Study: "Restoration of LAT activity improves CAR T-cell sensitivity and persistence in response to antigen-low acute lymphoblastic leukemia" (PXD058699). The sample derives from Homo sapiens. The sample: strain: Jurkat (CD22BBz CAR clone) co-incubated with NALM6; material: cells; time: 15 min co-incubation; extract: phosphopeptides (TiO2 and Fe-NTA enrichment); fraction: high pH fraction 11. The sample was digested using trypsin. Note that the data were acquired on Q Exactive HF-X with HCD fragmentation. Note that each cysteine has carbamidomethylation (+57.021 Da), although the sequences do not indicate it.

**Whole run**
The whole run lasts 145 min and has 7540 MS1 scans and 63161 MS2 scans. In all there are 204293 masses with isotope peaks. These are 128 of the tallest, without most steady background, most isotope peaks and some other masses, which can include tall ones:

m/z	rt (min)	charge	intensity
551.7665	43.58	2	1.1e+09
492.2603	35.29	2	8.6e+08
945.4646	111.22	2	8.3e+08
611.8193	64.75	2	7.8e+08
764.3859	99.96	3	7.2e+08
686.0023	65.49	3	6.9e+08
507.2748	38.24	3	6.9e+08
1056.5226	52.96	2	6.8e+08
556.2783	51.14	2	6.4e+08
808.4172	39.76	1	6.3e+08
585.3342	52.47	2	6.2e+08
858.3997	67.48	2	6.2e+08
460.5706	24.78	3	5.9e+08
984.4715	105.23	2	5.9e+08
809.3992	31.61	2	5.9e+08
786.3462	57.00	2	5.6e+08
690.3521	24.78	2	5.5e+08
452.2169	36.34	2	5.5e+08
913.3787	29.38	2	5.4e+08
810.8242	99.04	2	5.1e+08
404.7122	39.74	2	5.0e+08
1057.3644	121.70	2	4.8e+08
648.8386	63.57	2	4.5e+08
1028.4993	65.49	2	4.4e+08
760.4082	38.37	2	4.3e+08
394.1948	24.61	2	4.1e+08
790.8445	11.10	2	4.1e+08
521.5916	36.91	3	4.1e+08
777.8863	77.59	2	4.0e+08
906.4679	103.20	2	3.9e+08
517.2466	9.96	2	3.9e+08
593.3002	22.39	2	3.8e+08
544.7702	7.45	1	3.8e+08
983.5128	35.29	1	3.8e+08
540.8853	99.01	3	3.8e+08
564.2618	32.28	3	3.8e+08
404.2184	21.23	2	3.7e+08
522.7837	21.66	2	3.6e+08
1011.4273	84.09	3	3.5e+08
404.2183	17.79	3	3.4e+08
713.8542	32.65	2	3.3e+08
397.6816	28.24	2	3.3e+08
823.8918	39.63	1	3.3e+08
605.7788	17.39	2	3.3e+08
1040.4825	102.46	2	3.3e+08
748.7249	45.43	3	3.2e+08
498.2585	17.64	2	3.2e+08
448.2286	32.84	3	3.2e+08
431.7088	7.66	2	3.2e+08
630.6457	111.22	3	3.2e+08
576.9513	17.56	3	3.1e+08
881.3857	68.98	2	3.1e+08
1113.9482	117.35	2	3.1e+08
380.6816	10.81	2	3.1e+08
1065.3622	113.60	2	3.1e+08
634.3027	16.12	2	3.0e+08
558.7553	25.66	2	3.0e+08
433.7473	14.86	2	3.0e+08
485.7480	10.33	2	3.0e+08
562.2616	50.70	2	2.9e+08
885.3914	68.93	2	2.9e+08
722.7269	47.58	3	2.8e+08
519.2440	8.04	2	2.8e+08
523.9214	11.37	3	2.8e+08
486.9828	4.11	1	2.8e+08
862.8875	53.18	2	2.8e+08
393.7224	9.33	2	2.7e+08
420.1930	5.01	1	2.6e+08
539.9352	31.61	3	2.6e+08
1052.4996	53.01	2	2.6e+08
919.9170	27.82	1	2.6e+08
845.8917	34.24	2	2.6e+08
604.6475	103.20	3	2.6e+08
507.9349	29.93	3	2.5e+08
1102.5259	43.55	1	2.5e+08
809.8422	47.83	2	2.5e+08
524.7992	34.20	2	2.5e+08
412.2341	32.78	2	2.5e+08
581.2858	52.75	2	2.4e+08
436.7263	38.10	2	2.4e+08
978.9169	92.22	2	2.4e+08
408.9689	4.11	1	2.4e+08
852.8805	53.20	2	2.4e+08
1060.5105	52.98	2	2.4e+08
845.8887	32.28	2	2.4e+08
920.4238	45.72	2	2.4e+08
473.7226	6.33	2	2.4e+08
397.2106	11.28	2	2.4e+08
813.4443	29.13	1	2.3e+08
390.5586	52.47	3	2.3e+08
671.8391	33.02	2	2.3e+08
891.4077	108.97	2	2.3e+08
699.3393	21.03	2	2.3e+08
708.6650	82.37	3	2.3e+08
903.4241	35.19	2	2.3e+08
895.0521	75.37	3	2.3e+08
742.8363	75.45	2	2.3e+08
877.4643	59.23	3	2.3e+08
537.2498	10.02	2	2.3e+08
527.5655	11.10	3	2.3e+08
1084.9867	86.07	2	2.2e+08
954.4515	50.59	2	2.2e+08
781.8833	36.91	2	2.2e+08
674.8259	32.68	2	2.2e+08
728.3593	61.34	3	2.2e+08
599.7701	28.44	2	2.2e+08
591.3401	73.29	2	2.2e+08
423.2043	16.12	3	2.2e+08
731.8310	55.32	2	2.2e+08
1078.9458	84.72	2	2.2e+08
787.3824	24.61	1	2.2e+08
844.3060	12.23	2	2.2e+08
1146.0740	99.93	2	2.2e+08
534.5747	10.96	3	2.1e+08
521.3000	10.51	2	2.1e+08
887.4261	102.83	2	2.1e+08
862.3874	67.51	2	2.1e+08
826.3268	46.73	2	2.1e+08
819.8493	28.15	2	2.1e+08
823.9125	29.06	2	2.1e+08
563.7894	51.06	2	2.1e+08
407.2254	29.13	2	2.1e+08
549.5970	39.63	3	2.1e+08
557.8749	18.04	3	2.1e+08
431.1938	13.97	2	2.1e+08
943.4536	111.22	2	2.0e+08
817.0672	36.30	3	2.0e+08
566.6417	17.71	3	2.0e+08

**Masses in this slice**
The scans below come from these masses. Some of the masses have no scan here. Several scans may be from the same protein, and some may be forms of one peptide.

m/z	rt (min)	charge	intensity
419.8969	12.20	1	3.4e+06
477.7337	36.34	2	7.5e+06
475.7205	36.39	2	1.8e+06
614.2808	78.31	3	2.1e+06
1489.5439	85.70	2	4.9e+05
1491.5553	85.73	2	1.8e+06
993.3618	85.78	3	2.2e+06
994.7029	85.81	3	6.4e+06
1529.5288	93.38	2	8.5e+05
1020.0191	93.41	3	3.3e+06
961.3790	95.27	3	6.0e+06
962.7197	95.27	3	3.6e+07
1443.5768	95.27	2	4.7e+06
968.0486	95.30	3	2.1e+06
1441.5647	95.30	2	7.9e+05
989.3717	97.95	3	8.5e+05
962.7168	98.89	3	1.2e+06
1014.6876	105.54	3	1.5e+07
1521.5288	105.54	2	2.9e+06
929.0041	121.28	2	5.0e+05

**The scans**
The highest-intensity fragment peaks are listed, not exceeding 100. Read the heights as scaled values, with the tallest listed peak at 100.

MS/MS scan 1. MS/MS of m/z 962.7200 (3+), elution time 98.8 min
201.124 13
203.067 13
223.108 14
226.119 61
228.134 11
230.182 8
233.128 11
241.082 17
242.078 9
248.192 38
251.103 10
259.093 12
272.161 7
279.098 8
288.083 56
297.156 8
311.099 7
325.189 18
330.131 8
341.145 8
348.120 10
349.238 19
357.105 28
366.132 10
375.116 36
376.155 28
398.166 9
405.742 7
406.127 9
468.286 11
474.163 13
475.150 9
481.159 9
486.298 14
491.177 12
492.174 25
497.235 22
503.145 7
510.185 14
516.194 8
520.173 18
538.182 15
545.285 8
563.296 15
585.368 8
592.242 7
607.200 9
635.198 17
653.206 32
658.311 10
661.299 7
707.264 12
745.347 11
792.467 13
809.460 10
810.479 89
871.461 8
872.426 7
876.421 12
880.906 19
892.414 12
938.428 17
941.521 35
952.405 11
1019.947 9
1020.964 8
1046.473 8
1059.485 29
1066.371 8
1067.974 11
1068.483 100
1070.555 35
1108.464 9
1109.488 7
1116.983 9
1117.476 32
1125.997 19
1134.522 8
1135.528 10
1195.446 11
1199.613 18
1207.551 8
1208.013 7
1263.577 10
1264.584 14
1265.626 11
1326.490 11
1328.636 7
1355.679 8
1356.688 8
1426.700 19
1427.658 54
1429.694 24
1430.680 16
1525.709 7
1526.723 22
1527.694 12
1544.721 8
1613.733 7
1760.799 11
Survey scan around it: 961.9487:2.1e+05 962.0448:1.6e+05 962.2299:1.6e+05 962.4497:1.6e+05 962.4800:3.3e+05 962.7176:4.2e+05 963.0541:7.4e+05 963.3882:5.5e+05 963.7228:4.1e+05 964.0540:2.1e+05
Call: DGDSYDPYDFS[Phospho]DTEEEMPQVHTPK[Label:2H(4)]
Match probability: 98%
Identified fragments:
internal DS: 203.07
internal SY-CO: 223.11
internal PQ: 226.12
internal QV: 228.13
y2-H2O: 230.18
internal EE-H2O: 241.08
y2: 248.19
internal SY: 251.10
internal EE: 259.09
internal YD: 279.10
b3: 288.08
internal PQV: 325.19
internal DSY-H2O: 348.12
y3: 349.24
b4-H2O: 357.11
internal DSY: 366.13
b4: 375.12
y7++: 405.74
y4-H2O: 468.29
internal DSYD: 481.16
y4: 486.30
internal DPYD: 491.18
a5: 510.19
b5-H2O: 520.17
b5: 538.18
internal PQVHT: 563.30
y5: 585.37
b6-H2O: 635.20
b6: 653.21
y7-H2O: 792.47
y7: 810.48
y15-H3PO4++: 880.91
y16-H3PO4++: 938.43
y8: 941.52
y17-H3PO4++: 1019.95
y18-H3PO4++: 1068.48
y9: 1070.56
y18-H2O++: 1108.46
y18++: 1117.48
y19-H3PO4++: 1126.00
y10: 1199.61
y11: 1328.64
y12: 1429.69
y13-H2O: 1526.72
y13-NH3: 1527.69
y13: 1544.72
y14-H3PO4: 1613.73
y15-H3PO4: 1760.80

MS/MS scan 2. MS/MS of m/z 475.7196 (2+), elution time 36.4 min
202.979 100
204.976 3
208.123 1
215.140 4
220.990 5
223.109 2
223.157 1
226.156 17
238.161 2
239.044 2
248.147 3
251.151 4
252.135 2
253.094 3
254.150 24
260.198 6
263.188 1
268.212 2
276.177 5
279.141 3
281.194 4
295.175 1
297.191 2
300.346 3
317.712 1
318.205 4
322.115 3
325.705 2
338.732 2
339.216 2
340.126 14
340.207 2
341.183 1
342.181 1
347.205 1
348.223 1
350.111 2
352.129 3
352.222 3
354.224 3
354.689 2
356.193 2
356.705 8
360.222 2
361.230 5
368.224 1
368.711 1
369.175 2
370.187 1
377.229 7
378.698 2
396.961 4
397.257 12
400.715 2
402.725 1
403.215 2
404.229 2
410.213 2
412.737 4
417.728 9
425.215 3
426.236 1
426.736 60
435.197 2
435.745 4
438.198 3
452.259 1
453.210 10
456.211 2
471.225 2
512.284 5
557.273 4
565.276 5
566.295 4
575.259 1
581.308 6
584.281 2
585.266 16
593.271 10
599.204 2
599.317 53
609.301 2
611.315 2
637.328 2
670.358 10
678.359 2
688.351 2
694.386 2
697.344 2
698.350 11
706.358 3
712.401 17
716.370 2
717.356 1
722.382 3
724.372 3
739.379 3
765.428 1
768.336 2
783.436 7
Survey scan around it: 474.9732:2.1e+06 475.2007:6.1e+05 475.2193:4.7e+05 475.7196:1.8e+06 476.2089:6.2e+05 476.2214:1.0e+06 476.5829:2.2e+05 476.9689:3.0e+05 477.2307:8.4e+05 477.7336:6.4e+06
Call: S[Phospho]AISDHLK
Match probability: 90%
Identified fragments:
b2: 239.04
b3-H3PO4: 254.15
y2: 260.20
internal SDH-H2O: 322.12
internal SDH: 340.13
b4-H3PO4: 341.18
b3: 352.13
y6++: 356.71
y3: 397.26
p-H3PO4++: 426.74
internal ISDH: 453.21
b5-H3PO4: 456.21
y4: 512.28
y5-H2O: 581.31
b6-H3PO4: 593.27
y5: 599.32
y6-H2O: 694.39
b7-H3PO4: 706.36
y6: 712.40
y7-H2O: 765.43
y7: 783.44

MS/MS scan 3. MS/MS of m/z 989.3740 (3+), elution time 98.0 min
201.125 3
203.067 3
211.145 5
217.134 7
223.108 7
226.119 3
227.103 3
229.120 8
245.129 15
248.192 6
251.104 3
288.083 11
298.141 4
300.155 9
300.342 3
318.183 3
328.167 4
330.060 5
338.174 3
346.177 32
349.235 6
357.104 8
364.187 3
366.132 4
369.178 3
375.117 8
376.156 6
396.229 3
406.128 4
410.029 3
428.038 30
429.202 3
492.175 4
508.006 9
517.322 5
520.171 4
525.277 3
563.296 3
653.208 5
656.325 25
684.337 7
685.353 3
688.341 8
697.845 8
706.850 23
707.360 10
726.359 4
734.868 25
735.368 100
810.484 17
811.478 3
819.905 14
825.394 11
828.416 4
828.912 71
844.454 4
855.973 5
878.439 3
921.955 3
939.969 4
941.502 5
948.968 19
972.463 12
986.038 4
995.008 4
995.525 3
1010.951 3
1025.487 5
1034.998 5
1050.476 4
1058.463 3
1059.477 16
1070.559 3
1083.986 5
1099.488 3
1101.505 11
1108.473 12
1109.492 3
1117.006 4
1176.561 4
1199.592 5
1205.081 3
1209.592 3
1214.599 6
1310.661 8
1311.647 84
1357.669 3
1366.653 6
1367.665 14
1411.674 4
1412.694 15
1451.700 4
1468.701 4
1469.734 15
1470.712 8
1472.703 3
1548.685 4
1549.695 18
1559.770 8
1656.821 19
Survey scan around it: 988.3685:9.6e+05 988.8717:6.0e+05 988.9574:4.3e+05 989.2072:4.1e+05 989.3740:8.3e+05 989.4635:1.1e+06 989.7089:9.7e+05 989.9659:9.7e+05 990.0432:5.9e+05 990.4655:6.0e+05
Relative to scan 1, this peptide measures about 79.96 Da heavier. Shared peaks include that scan's b4, b6, y2, y3, y7, y8, y9 and y10.
Call: DGDSYDPYDFS[Phospho]DT[Phospho]EEEMPQVHTPK[Label:2H(4)]
Match probability: 55%
Other possibilities: DGDSYDPY[Phospho]DFS[Phospho]DTEEEMPQVHTPK[Label:2H(4)] 15%; DGDSYDPY[Phospho]DFSDT[Phospho]EEEMPQVHTPK[Label:2H(4)] 15%
Identified fragments, assuming the first:
y2: 248.19
b3: 288.08
y3: 349.24
b4-H2O: 357.10
b4: 375.12
b5-H2O: 520.17
b6: 653.21
y11-NH3++: 656.33
y7: 810.48
y8: 941.50
y9: 1070.56
y18-H3PO4++: 1108.47
y10: 1199.59
y11-H2O: 1310.66
y12-H3PO4: 1411.67

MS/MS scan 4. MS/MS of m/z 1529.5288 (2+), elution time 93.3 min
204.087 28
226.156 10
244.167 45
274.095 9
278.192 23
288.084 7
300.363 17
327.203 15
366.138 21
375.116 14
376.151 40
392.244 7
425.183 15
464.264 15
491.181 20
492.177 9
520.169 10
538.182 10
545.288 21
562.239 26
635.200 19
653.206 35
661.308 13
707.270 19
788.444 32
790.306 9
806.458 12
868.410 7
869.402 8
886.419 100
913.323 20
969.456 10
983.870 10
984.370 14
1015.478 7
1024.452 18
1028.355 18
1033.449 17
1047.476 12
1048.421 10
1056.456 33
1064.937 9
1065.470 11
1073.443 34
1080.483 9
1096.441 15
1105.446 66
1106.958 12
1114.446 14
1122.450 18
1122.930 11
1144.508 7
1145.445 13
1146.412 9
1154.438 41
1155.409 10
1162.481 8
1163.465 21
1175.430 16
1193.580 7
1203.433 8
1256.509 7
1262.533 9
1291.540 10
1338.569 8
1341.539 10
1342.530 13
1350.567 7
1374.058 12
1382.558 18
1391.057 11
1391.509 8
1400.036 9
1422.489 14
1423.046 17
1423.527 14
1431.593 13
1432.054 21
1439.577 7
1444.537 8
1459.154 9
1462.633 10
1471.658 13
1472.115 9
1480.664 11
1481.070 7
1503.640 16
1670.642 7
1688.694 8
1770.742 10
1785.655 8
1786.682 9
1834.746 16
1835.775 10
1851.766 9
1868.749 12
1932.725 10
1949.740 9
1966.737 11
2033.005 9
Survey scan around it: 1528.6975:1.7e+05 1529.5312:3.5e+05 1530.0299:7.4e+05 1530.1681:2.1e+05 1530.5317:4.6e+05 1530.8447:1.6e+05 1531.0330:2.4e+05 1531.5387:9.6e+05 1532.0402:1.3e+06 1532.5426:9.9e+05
Relative to scan 1, this peptide measures about 171.90 Da heavier. The peaks in common include that scan's b3, b4, b5 and b6. Shifted by that mass, divided by the ion's charge: scan 1's y18++ to 1203.43.
Call: DGDSYDPYDFS[Phospho]DT[Phospho]EEEM[Oxidation]PQVHT[Phospho]PK
Match probability: 95%
Identified fragments:
y2-H2O: 226.16
y2: 244.17
b3: 288.08
y3-H3PO4: 327.20
b4: 375.12
internal YDP: 376.15
y3: 425.18
y4-H3PO4: 464.26
internal DPYD: 491.18
b5-H2O: 520.17
b5: 538.18
y4: 562.24
b6-H2O: 635.20
b6: 653.21
y5: 661.31
y7-H3PO4: 788.44
y7-H2O: 868.41
y7-NH3: 869.40
y7: 886.42
b8: 913.32
y8-CH4SO: 969.46
b9: 1028.36
y8: 1033.45
y18-H3PO4++: 1154.44
b10: 1175.43
y10-H3PO4: 1193.58
y18++: 1203.43
y10: 1291.54
y12-H3PO4: 1503.64
y14-H3PO4: 1785.66
y15-H3PO4: 1932.73

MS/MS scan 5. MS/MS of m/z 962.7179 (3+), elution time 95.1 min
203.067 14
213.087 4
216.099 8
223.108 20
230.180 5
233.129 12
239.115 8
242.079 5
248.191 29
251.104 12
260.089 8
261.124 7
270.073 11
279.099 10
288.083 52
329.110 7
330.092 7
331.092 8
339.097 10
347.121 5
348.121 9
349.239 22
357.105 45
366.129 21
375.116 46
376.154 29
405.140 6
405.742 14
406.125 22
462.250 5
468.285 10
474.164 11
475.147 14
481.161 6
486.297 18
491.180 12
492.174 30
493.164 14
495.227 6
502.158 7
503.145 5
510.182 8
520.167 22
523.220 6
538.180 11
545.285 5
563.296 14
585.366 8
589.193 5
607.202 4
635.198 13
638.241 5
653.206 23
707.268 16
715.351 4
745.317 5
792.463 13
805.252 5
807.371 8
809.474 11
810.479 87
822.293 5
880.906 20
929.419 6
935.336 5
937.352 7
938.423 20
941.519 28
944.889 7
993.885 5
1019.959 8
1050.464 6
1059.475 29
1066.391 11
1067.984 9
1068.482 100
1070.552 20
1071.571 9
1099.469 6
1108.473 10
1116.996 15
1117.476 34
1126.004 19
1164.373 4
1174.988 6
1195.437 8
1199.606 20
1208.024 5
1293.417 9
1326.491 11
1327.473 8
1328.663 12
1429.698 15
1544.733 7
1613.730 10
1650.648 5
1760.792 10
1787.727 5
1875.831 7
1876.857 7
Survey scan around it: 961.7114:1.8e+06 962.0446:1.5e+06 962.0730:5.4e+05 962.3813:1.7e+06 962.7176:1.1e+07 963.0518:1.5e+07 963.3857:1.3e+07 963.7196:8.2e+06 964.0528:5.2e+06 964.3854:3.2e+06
Same precursor as scan 1, but 4 min earlier. Recurring here: scan 1's y7, y7++, y8, y9, y10, y12, y13 and y18++.
Call: DGDSYDPYDFS[Phospho]DTEEEMPQVHTPK[Label:2H(4)]
Match probability: 99%
Identified fragments:
internal DS: 203.07
internal DP: 213.09
internal SY-CO: 223.11
y2-H2O: 230.18
internal PY-CO: 233.13
internal HT: 239.12
y2: 248.19
internal SY: 251.10
a3: 260.09
internal PY: 261.12
b3-H2O: 270.07
internal YD: 279.10
b3: 288.08
a4: 347.12
internal DSY-H2O: 348.12
y3: 349.24
b4-H2O: 357.11
internal DSY: 366.13
b4: 375.12
y7++: 405.74
internal PQVH: 462.25
y4-H2O: 468.29
internal DSYD: 481.16
y4: 486.30
internal DPYD: 491.18
a5: 510.18
b5-H2O: 520.17
internal PYDF: 523.22
b5: 538.18
internal PQVHT: 563.30
y5: 585.37
b6-H2O: 635.20
b6: 653.21
y12++: 715.35
y7-H2O: 792.46
internal PYDFS[Phospho]D: 805.25
y14-H3PO4++: 807.37
y7: 810.48
y15-H3PO4++: 880.91
y16-H3PO4++: 938.42
y8: 941.52
y17-H3PO4++: 1019.96
y18-H3PO4++: 1068.48
y9: 1070.55
y18-H2O++: 1108.47
y18++: 1117.48
y19-H3PO4++: 1126.00
y19++: 1174.99
y10: 1199.61
y12: 1429.70
y13: 1544.73
y14-H3PO4: 1613.73
y16-H3PO4: 1875.83

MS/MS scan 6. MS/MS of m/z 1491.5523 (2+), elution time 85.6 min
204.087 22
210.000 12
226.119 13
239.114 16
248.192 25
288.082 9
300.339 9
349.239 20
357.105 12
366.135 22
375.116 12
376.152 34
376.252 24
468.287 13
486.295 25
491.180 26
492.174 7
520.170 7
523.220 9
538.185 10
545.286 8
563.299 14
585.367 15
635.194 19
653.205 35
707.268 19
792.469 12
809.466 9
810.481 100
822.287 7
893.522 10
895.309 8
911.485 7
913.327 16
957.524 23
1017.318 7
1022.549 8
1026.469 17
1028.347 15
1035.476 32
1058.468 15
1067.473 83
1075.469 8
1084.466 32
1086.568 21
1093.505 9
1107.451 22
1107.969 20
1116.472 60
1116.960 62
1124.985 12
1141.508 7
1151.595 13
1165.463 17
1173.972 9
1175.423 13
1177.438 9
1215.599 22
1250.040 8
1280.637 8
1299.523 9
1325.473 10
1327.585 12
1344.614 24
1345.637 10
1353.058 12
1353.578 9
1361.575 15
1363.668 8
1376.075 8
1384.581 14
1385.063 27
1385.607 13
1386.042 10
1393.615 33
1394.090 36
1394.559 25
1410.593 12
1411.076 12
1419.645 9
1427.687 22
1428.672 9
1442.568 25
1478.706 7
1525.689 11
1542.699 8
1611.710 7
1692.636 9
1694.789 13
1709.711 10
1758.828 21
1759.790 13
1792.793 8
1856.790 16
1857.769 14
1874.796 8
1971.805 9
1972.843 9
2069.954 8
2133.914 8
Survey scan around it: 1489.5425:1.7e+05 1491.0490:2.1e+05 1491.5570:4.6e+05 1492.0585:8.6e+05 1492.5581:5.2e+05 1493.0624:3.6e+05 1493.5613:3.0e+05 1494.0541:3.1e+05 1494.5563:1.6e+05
Compared with scan 4, the neutral mass is about 75.95 Da lighter. Shared peaks include scan 4's b3, b4, b5, b6, b8, b9 and b10. Shifted by that mass: scan 4's y3 to 349.24, y4 to 486.30, y5 to 585.37, y7 to 810.48, y10 to 1215.60.
Call: DGDSYDPYDFS[Phospho]DT[Phospho]EEEM[Oxidation]PQVHTPK[Label:2H(4)]
Match probability: 99%
Identified fragments:
y2: 248.19
b3: 288.08
y3: 349.24
b4-H2O: 357.11
b4: 375.12
internal YDP: 376.15
y4-H2O: 468.29
y4: 486.30
internal DPYD: 491.18
b5-H2O: 520.17
internal PYDF: 523.22
b5: 538.19
internal PQVHT: 563.30
y5: 585.37
b6-H2O: 635.19
b6: 653.21
y7-H2O: 792.47
y7: 810.48
y8-CH4SO: 893.52
b8-H2O: 895.31
b8: 913.33
y8: 957.52
b9: 1028.35
y9: 1086.57
y18-H3PO4++: 1116.47
y18++: 1165.46
y19-H3PO4++: 1173.97
b10: 1175.42
y10: 1215.60
y23-H3PO4++: 1385.06
y12-H3PO4: 1427.69
p-H3PO4++: 1442.57
y13-H3PO4: 1542.70
y14-H3PO4: 1709.71
y15-H3PO4: 1856.79
y16-H3PO4: 1971.81

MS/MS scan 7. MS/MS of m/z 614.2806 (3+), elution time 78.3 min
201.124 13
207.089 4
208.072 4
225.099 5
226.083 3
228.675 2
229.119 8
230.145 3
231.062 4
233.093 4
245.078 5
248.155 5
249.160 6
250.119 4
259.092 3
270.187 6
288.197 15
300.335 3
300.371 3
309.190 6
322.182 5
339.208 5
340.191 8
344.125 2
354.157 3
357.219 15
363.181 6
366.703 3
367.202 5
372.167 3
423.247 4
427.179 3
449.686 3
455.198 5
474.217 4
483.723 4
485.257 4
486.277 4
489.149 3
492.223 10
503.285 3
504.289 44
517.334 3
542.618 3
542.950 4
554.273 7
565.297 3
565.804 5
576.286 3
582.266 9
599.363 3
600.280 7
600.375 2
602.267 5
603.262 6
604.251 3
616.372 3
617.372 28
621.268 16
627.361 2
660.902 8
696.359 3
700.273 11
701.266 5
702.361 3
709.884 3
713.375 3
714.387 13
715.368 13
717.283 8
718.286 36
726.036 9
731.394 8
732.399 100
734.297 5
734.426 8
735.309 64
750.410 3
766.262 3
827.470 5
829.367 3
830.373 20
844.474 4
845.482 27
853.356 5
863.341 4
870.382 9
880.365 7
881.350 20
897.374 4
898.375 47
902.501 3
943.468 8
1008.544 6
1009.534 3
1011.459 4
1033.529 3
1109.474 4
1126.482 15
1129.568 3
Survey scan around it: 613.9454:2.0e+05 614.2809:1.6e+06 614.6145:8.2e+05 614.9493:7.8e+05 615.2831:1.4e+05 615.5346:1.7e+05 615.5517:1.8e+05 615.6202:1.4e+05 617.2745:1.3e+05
Call: K[Label:2H(4)]DDEENYLDLFS[Phospho]HK[Label:2H(4)]
Match probability: 99%
Identified fragments:
internal LD-CO: 201.12
internal LD: 229.12
b2-H2O: 230.15
internal DD: 231.06
internal DE: 245.08
b2: 248.16
internal EE: 259.09
y2-H2O: 270.19
y2: 288.20
y5-H3PO4++: 309.19
y3-H3PO4: 357.22
b3: 363.18
y6-H3PO4++: 366.70
y7-H3PO4++: 423.25
b7++: 449.69
y3: 455.20
b4-H2O: 474.22
internal DDEE: 489.15
b4: 492.22
y4-H3PO4: 504.29
y4: 602.27
b5-H2O: 603.26
b5-NH3: 604.25
y5-H3PO4: 617.37
b5: 621.27
b6-NH3: 718.29
y6-H3PO4: 732.40
b6: 735.31
y6: 830.37
y7-H3PO4: 845.48
a7: 870.38
b7-H2O: 880.37
b7-NH3: 881.35
b7: 898.38
y7: 943.47
y8-H3PO4: 1008.54
b8: 1011.46
b9-NH3: 1109.47
b9: 1126.48

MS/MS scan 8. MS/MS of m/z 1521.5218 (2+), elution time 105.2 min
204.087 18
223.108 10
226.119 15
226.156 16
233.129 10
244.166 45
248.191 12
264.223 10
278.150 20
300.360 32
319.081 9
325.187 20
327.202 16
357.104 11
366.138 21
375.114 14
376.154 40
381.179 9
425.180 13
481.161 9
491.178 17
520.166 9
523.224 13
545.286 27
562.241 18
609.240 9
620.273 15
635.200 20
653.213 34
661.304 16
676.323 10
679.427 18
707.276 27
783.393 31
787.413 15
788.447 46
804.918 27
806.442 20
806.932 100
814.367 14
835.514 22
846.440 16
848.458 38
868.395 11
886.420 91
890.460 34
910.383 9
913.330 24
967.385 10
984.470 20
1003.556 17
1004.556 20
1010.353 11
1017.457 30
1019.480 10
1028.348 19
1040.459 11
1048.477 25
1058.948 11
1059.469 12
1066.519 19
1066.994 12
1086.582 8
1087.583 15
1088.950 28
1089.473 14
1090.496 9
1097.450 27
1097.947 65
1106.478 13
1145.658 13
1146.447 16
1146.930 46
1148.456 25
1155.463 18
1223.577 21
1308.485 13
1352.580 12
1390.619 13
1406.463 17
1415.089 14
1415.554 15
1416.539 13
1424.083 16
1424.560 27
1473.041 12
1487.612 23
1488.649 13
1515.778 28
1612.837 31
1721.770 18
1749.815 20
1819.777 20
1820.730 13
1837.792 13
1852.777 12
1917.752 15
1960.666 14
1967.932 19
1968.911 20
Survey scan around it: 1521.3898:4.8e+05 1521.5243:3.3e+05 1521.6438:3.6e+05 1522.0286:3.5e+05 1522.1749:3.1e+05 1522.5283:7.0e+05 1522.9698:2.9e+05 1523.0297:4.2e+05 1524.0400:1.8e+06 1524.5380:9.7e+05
Compared with scan 4, this peptide measures about 16.01 Da lighter. Recurring here: scan 4's b6, b8, b9, y2, y3, y4, y5 and y7. Moved by the same mass: scan 4's y8 to 1017.46.
Call: DGDSYDPYDFS[Phospho]DT[Phospho]EEEMPQVHT[Phospho]PK
Match probability: 85%
Identified fragments:
y2-H2O: 226.16
y2: 244.17
internal PQV: 325.19
y3-H3PO4: 327.20
b4-H2O: 357.10
b4: 375.11
y3: 425.18
internal DPYD: 491.18
b5-H2O: 520.17
y4: 562.24
b6-H2O: 635.20
b6: 653.21
y5: 661.30
y7-H3PO4: 788.45
y7-H2O: 868.40
y7: 886.42
b8: 913.33
b9-H2O: 1010.35
y8: 1017.46
b9: 1028.35
y18-H3PO4++: 1146.45
y12-H3PO4: 1487.61

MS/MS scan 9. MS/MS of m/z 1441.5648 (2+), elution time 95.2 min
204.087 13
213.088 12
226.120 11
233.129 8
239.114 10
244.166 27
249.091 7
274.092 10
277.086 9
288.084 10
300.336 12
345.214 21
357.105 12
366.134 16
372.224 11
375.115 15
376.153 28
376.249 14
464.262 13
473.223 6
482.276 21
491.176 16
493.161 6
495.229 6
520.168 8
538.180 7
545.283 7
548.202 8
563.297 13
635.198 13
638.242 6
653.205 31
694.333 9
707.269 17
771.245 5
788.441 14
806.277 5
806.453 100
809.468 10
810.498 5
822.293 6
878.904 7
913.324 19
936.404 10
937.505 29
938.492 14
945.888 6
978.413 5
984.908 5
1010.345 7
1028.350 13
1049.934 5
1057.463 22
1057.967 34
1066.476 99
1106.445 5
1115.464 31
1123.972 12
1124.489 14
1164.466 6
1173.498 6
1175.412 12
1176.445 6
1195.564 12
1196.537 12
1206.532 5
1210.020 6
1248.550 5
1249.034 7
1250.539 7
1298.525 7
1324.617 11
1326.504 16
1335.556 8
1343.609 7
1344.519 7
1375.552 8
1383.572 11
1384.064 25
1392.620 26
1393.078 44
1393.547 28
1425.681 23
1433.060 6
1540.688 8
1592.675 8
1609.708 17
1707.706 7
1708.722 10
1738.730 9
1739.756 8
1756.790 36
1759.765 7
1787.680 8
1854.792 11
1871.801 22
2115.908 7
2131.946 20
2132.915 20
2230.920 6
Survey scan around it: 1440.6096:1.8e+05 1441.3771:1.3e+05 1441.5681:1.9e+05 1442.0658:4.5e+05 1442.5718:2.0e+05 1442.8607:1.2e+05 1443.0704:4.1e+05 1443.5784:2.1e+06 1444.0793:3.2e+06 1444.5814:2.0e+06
Relative to scan 8, the neutral mass is about 159.91 Da lighter. Recurring here: scan 8's b4, b6, b8, b9 and y2.
Call: DGDSYDPYDFS[Phospho]DTEEEMPQVHTPK
Match probability: 99%
Identified fragments:
internal DP: 213.09
internal PQ: 226.12
internal HT: 239.11
y2: 244.17
b3: 288.08
y3: 345.21
b4-H2O: 357.11
b4: 375.12
internal YDP: 376.15
y4-H2O: 464.26
y4: 482.28
internal DPYD: 491.18
b5-H2O: 520.17
b5: 538.18
internal PQVHT: 563.30
b6-H2O: 635.20
b6: 653.21
y7-H2O: 788.44
y7: 806.45
y15-H3PO4++: 878.90
b8: 913.32
y16-H3PO4++: 936.40
y8: 937.51
b9-H2O: 1010.35
b9: 1028.35
y18-H3PO4++: 1066.48
y18-H2O++: 1106.45
y18++: 1115.46
y19-H3PO4++: 1123.97
y19-NH3++: 1164.47
b10: 1175.41
y10: 1195.56
y21-H3PO4++: 1249.03
y11: 1324.62
y23-NH3++: 1375.55
y23++: 1384.06
y12: 1425.68
p-NH3++: 1433.06
y13: 1540.69
y14-H3PO4: 1609.71
y14: 1707.71
y14 iso1: 1708.72
y15-H3PO4: 1756.79
y15: 1854.79
y16-H3PO4: 1871.80
y18-H3PO4: 2131.95

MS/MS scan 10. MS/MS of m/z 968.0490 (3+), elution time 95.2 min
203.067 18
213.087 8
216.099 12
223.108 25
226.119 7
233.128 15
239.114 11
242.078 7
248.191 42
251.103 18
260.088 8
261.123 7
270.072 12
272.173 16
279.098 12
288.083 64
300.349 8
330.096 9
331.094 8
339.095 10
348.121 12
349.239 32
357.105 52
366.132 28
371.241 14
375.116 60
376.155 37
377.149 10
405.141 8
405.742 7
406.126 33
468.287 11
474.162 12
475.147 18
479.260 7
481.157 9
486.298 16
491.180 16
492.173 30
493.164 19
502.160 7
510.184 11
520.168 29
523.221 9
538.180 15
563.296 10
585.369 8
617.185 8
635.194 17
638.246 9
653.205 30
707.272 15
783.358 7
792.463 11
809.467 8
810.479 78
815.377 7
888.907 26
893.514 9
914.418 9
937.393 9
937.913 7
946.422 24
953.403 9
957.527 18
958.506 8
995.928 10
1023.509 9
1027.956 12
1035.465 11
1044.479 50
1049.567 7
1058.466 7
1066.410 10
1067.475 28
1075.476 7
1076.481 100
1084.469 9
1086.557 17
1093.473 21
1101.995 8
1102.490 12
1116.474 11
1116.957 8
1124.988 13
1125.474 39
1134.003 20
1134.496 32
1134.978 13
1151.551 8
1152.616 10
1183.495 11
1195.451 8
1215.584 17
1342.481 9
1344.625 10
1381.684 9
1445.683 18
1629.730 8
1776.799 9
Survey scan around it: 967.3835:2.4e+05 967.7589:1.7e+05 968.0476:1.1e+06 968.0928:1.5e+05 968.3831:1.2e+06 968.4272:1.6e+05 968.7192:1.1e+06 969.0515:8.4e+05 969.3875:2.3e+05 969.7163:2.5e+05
Against scan 6, this peptide measures about 79.96 Da lighter. Recurring here: that scan's b6, y2, y3, y4, y5, y7, y8 and y9. Shifted by that mass, divided by the ion's charge: scan 6's y18++ to 1125.47.
Call: DGDSYDPYDFS[Phospho]DTEEEM[Oxidation]PQVHTPK[Label:2H(4)]
Match probability: 95%
Identified fragments:
internal DS: 203.07
internal DP: 213.09
internal SY-CO: 223.11
internal PQ: 226.12
internal PY-CO: 233.13
internal HT: 239.11
y2: 248.19
internal SY: 251.10
a3: 260.09
internal PY: 261.12
b3-H2O: 270.07
internal YD: 279.10
b3: 288.08
internal DSY-H2O: 348.12
y3: 349.24
b4-H2O: 357.11
internal DSY: 366.13
b4: 375.12
y7++: 405.74
internal EEM[Oxidation]: 406.13
y4-H2O: 468.29
y8++: 479.26
internal DSYD: 481.16
y4: 486.30
internal DPYD: 491.18
a5: 510.18
b5-H2O: 520.17
internal PYDF: 523.22
b5: 538.18
internal PQVHT: 563.30
y5: 585.37
b6-H2O: 635.19
b6: 653.21
y7-H2O: 792.46
y7: 810.48
y14-H3PO4++: 815.38
y15-H3PO4++: 888.91
y8-CH4SO: 893.51
y16-H3PO4++: 946.42
y8: 957.53
y17-H3PO4++: 1027.96
y18-H3PO4++: 1076.48
y9: 1086.56
y18-CH4SO++: 1093.47
y18-H2O++: 1116.47
y18-NH3++: 1116.96
y18++: 1125.47
y19-H3PO4++: 1134.00
y19-H3PO4++ iso1: 1134.50
y12-CH4SO: 1381.68
y12: 1445.68
y14-H3PO4: 1629.73
y15-H3PO4: 1776.80

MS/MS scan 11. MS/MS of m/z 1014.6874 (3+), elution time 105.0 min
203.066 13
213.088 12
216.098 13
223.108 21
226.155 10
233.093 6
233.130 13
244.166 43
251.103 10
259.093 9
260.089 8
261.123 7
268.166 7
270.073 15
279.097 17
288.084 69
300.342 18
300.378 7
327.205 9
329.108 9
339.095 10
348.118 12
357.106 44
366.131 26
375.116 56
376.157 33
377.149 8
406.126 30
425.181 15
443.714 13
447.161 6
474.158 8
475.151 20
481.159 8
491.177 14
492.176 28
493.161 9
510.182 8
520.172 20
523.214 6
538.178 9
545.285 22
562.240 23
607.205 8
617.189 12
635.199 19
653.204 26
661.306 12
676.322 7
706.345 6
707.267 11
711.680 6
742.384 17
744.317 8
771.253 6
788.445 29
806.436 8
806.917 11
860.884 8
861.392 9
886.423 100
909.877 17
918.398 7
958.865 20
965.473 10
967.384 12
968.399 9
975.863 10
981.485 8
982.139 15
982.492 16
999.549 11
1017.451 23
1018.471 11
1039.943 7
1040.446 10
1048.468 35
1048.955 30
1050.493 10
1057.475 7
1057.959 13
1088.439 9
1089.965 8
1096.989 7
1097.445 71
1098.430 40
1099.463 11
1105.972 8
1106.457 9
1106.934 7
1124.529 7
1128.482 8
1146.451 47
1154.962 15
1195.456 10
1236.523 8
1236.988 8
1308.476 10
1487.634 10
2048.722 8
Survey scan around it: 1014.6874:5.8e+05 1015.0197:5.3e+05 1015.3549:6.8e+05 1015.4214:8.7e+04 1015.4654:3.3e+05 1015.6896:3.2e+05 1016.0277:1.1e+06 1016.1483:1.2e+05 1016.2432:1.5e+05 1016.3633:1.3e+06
Same neutral mass as scan 8, in a different charge state and at about the same time. Recurring here: that scan's b4, b6, y2, y3, y4, y5 and y7.
Call: DGDSYDPYDFS[Phospho]DT[Phospho]EEEMPQVHT[Phospho]PK
Match probability: 95%
Identified fragments:
y2-H2O: 226.16
y2: 244.17
a3: 260.09
b3-H2O: 270.07
b3: 288.08
y3-H3PO4: 327.21
internal DSY-H2O: 348.12
b4-H2O: 357.11
internal DSY: 366.13
b4: 375.12
y3: 425.18
y7++: 443.71
internal DSYD: 481.16
internal DPYD: 491.18
a5: 510.18
b5-H2O: 520.17
b5: 538.18
y4: 562.24
b6-H2O: 635.20
b6: 653.20
y5: 661.31
y12-H3PO4++: 744.32
y7-H3PO4: 788.45
y7: 886.42
y15-H3PO4++: 958.87
y12-H3PO4: 1487.63

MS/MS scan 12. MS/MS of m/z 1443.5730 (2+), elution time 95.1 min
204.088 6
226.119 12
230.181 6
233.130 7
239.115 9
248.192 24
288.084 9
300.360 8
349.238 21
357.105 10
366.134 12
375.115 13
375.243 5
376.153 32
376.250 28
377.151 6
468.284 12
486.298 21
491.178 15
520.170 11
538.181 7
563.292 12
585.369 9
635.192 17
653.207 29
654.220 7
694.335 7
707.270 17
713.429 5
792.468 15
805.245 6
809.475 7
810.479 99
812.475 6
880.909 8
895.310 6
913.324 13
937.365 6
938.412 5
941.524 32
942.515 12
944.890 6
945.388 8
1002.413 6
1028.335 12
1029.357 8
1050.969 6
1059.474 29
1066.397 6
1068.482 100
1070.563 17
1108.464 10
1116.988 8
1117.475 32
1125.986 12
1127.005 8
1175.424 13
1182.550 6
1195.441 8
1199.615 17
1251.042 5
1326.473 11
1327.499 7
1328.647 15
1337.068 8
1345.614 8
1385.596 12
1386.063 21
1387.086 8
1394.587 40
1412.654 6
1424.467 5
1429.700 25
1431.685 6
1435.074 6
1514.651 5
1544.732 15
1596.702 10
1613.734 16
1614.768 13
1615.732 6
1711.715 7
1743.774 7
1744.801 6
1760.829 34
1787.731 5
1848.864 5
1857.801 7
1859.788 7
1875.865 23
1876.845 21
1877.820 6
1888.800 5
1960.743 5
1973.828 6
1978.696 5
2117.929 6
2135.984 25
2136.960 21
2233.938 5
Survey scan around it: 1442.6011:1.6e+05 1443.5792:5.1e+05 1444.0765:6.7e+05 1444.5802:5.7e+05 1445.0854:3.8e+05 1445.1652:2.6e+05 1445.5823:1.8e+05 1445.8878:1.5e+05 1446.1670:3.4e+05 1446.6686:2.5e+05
Same neutral mass as scan 5, in a different charge state and at about the same time. Recurring here: scan 5's y5, y7, y8, y9, y10, y12, y13 and y18++.
Call: DGDSYDPYDFS[Phospho]DTEEEMPQVHTPK[Label:2H(4)]
Match probability: 99%
Identified fragments:
internal PQ: 226.12
y2-H2O: 230.18
internal HT: 239.12
y2: 248.19
b3: 288.08
y3: 349.24
b4-H2O: 357.11
internal DSY: 366.13
b4: 375.12
internal YDP: 376.15
y4-H2O: 468.28
y4: 486.30
internal DPYD: 491.18
b5-H2O: 520.17
b5: 538.18
internal PQVHT: 563.29
y5: 585.37
b6-H2O: 635.19
b6: 653.21
y6: 713.43
y7-H2O: 792.47
internal PYDFS[Phospho]D: 805.25
y7: 810.48
y15-H3PO4++: 880.91
b8-H2O: 895.31
b8: 913.32
y8: 941.52
y18-H3PO4++: 1068.48
y9: 1070.56
y18-H2O++: 1108.46
y18++: 1117.48
y19-H3PO4++: 1125.99
b10: 1175.42
y10: 1199.62
y21-H3PO4++: 1251.04
y11: 1328.65
y23-H3PO4++: 1337.07
y23++: 1386.06
p-H3PO4++: 1394.59
y12-NH3: 1412.65
y12: 1429.70
p-NH3++: 1435.07
y13: 1544.73
y14-H3PO4: 1613.73
y14: 1711.72
y15-H3PO4: 1760.83
y16-H3PO4: 1875.87
y16: 1973.83
b17-H3PO4: 1978.70
y18-H3PO4: 2135.98
y18: 2233.94

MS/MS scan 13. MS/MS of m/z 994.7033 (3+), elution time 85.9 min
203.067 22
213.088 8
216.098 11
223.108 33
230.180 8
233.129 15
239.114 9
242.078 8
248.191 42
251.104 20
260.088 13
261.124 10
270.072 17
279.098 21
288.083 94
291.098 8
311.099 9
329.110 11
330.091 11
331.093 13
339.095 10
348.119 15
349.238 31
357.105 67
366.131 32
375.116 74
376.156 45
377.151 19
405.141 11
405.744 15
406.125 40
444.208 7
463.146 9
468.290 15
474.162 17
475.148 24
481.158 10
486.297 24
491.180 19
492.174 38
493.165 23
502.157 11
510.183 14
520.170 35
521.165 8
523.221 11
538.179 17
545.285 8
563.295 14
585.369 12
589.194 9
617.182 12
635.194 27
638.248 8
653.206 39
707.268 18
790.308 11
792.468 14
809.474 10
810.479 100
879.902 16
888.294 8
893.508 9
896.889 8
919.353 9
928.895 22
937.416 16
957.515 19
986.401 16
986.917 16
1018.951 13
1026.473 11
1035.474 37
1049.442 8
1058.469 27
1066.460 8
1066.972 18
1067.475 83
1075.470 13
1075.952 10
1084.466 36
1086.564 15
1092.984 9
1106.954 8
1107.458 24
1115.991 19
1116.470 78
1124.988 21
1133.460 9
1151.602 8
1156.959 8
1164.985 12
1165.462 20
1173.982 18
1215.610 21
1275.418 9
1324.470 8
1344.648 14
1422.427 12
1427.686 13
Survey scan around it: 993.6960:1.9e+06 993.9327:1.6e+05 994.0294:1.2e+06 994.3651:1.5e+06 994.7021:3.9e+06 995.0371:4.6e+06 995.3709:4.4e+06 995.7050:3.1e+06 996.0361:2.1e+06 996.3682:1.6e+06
The same neutral mass as scan 6, in a different charge state and at about the same time. Recurring here: scan 6's y3, y4, y5, y7, y8, y9, y10 and y18++.
Call: DGDSYDPYDFS[Phospho]DT[Phospho]EEEM[Oxidation]PQVHTPK[Label:2H(4)]
Match probability: 98%
Identified fragments:
internal DS: 203.07
internal DP: 213.09
internal SY-CO: 223.11
y2-H2O: 230.18
internal PY-CO: 233.13
internal HT: 239.11
y2: 248.19
internal SY: 251.10
a3: 260.09
internal PY: 261.12
b3-H2O: 270.07
internal YD: 279.10
b3: 288.08
internal DSY-H2O: 348.12
y3: 349.24
b4-H2O: 357.11
internal DSY: 366.13
b4: 375.12
y7++: 405.74
y4-H2O: 468.29
internal DSYD: 481.16
y4: 486.30
internal DPYD: 491.18
a5: 510.18
b5-H2O: 520.17
internal PYDF: 523.22
b5: 538.18
internal PQVHT: 563.30
y5: 585.37
b6-H2O: 635.19
b6: 653.21
y7-H2O: 792.47
y7: 810.48
y15-H3PO4++: 928.90
y8: 957.52
y16-H3PO4++: 986.40
y9: 1086.56
y18-H3PO4++: 1116.47
y18-CH4SO++: 1133.46
y10-CH4SO: 1151.60
y18++: 1165.46
y19-H3PO4++: 1173.98
y10: 1215.61
y11: 1344.65
y12-H3PO4: 1427.69

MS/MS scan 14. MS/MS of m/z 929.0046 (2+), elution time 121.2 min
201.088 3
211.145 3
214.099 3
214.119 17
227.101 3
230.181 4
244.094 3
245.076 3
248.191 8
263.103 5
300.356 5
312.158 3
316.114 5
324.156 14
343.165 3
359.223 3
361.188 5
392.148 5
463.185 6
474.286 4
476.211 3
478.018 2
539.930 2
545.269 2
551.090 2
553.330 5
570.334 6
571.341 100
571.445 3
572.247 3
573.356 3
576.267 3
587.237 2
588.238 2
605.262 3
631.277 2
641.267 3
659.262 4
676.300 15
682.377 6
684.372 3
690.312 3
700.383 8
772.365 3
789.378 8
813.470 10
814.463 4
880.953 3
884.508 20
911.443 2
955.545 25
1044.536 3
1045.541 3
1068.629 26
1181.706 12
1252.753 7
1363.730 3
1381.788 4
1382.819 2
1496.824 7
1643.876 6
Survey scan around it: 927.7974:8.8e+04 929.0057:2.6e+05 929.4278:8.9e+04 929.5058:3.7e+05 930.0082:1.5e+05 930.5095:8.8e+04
Call: NVFDEAILAALEPPEPK[Label:2H(4)]
Match probability: 99%
Identified fragments:
internal EA: 201.09
b2: 214.12
internal EP: 227.10
y2-H2O: 230.18
internal DE: 245.08
y2: 248.19
internal FD: 263.10
internal DEA: 316.11
internal EPP: 324.16
y3-H2O: 359.22
b3: 361.19
internal FDE: 392.15
internal FDEA: 463.19
y4: 474.29
b4: 476.21
y5-H2O: 553.33
y5: 571.34
b5-NH3: 588.24
b5: 605.26
b6-NH3: 659.26
b6: 676.30
y6-H2O: 682.38
y6: 700.38
b7-NH3: 772.37
b7: 789.38
y7: 813.47
y8: 884.51
y9: 955.55
b10: 1044.54
b10 iso1: 1045.54
y10: 1068.63
y11: 1181.71
y12: 1252.75
y13: 1381.79
y14: 1496.82
y15: 1643.88

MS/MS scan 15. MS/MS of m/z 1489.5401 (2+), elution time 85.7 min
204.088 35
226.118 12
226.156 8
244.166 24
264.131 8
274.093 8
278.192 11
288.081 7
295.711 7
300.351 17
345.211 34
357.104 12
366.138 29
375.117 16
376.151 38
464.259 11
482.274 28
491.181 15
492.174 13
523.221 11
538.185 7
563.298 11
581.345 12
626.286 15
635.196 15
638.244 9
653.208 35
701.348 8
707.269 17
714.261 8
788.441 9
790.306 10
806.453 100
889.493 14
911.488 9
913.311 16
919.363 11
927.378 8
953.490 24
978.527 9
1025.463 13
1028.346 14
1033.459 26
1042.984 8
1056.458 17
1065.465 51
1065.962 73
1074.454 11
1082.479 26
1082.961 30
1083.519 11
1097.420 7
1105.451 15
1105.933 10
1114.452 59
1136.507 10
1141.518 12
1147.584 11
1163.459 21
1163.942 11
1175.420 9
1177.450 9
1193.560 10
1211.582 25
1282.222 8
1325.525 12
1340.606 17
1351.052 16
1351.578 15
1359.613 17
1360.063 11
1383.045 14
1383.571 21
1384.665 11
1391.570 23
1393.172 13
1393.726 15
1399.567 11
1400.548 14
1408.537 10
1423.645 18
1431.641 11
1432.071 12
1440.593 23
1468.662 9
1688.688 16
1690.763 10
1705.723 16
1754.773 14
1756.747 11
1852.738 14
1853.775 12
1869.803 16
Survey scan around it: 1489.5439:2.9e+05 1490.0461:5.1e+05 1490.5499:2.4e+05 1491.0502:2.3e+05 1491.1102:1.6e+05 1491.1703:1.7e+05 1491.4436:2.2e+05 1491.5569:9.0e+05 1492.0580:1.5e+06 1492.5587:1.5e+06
Compared with scan 4, the neutral mass is about 79.98 Da lighter. Recurring here: that scan's b3, b4, b5, b6, b8, b9, b10 and y2. Moved by the same mass: scan 4's y3 to 345.21, y5 to 581.35, y7 to 806.45, y8 to 953.49, y10 to 1211.58.
Call: DGDSYDPYDFS[Phospho]DT[Phospho]EEEM[Oxidation]PQVHTPK
Match probability: 99%
Identified fragments:
y2-H2O: 226.16
y2: 244.17
b3: 288.08
y3: 345.21
b4-H2O: 357.10
b4: 375.12
internal YDP: 376.15
y4-H2O: 464.26
y4: 482.27
internal DPYD: 491.18
internal PYDF: 523.22
b5: 538.19
internal PQVHT: 563.30
y5: 581.35
b6-H2O: 635.20
b6: 653.21
y7-H2O: 788.44
y7: 806.45
y8-CH4SO: 889.49
b8: 913.31
y8: 953.49
b9: 1028.35
y18-H3PO4++: 1114.45
y10-CH4SO: 1147.58
y18++: 1163.46
b10: 1175.42
y10-H2O: 1193.56
y10: 1211.58
y11: 1340.61
y23-H3PO4++: 1383.05
y12-H3PO4: 1423.65
y15-H3PO4: 1852.74

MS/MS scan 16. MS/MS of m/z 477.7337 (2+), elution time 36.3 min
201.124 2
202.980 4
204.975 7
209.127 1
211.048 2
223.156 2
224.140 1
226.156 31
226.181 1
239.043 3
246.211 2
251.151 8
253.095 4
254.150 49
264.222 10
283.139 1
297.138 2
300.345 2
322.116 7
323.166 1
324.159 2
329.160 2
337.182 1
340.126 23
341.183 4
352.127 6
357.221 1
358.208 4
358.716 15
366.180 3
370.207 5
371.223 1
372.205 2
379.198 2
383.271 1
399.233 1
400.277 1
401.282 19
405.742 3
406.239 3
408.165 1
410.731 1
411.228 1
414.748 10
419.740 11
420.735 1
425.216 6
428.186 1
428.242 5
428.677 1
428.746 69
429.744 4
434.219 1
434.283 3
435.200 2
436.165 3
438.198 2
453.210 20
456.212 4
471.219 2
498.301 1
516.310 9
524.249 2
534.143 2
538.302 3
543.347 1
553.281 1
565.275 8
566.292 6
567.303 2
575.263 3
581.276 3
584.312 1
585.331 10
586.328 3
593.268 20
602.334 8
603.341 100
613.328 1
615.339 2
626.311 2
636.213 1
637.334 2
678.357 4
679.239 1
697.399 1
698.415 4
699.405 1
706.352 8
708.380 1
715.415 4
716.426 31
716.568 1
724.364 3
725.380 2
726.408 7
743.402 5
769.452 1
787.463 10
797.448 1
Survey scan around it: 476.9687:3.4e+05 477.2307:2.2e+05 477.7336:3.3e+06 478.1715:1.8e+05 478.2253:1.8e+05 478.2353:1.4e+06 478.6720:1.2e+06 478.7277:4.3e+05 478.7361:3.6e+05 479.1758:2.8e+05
Compared with scan 2, this peptide measures about 4.03 Da heavier. The peaks in common include that scan's b2 and b3. Moved by the same mass: scan 2's y2 to 264.22, y3 to 401.28, y4 to 516.31, y5 to 603.34, y6 to 716.43.
Call: S[Phospho]AISDHLK[Label:2H(4)]
Match probability: 99%
Identified fragments:
internal IS: 201.12
a2: 211.05
internal HL-CO: 223.16
b2: 239.04
y2-H2O: 246.21
internal HL: 251.15
internal DH: 253.10
b3-H3PO4: 254.15
y2: 264.22
b6-H3PO4++: 297.14
internal SDH-H2O: 322.12
internal SDH: 340.13
b4-H3PO4: 341.18
b3: 352.13
y6++: 358.72
internal DHL: 366.18
y3-H2O: 383.27
y3: 401.28
p-H3PO4++: 428.75
internal ISDH: 453.21
b5-H3PO4: 456.21
y4-H2O: 498.30
y4: 516.31
y5-H2O: 585.33
b6-H3PO4: 593.27
y5: 603.34
y6-H2O: 698.42
y6-NH3: 699.41
b7-H3PO4: 706.35
y6: 716.43
y7-H2O: 769.45
y7: 787.46

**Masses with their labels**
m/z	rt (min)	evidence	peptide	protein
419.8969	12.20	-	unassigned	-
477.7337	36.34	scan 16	S[Phospho]AISDHLK[Label:2H(4)]	CGGBP1
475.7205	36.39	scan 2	S[Phospho]AISDHLK	CGGBP1
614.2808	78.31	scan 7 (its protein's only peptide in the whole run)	K[Label:2H(4)]DDEENYLDLFS[Phospho]HK[Label:2H(4)]	KHDRBS1 (rests on one peptide)
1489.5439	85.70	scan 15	DGDSYDPYDFS[Phospho]DT[Phospho]EEEM[Oxidation]PQVHTPK	MCM3
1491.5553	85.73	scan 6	DGDSYDPYDFS[Phospho]DT[Phospho]EEEM[Oxidation]PQVHTPK[Label:2H(4)]	MCM3
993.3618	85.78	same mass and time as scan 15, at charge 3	DGDSYDPYDFS[Phospho]DT[Phospho]EEEM[Oxidation]PQVHTPK	MCM3
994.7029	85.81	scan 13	DGDSYDPYDFS[Phospho]DT[Phospho]EEEM[Oxidation]PQVHTPK[Label:2H(4)]	MCM3
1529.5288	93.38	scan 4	DGDSYDPYDFS[Phospho]DT[Phospho]EEEM[Oxidation]PQVHT[Phospho]PK	MCM3
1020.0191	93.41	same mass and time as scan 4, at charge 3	DGDSYDPYDFS[Phospho]DT[Phospho]EEEM[Oxidation]PQVHT[Phospho]PK	MCM3
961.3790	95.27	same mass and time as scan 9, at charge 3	DGDSYDPYDFS[Phospho]DTEEEMPQVHTPK	MCM3
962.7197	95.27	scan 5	DGDSYDPYDFS[Phospho]DTEEEMPQVHTPK[Label:2H(4)]	MCM3
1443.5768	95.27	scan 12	DGDSYDPYDFS[Phospho]DTEEEMPQVHTPK[Label:2H(4)]	MCM3
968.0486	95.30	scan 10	DGDSYDPYDFS[Phospho]DTEEEM[Oxidation]PQVHTPK[Label:2H(4)]	MCM3
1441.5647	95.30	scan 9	DGDSYDPYDFS[Phospho]DTEEEMPQVHTPK	MCM3
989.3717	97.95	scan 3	DGDSYDPYDFS[Phospho]DT[Phospho]EEEMPQVHTPK[Label:2H(4)] (site uncertain)	MCM3
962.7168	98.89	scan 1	DGDSYDPYDFS[Phospho]DTEEEMPQVHTPK[Label:2H(4)]	MCM3
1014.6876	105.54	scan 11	DGDSYDPYDFS[Phospho]DT[Phospho]EEEMPQVHT[Phospho]PK	MCM3
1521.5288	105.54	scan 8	DGDSYDPYDFS[Phospho]DT[Phospho]EEEMPQVHT[Phospho]PK	MCM3
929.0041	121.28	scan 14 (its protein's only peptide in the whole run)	NVFDEAILAALEPPEPK[Label:2H(4)]	CDC42 (rests on one peptide)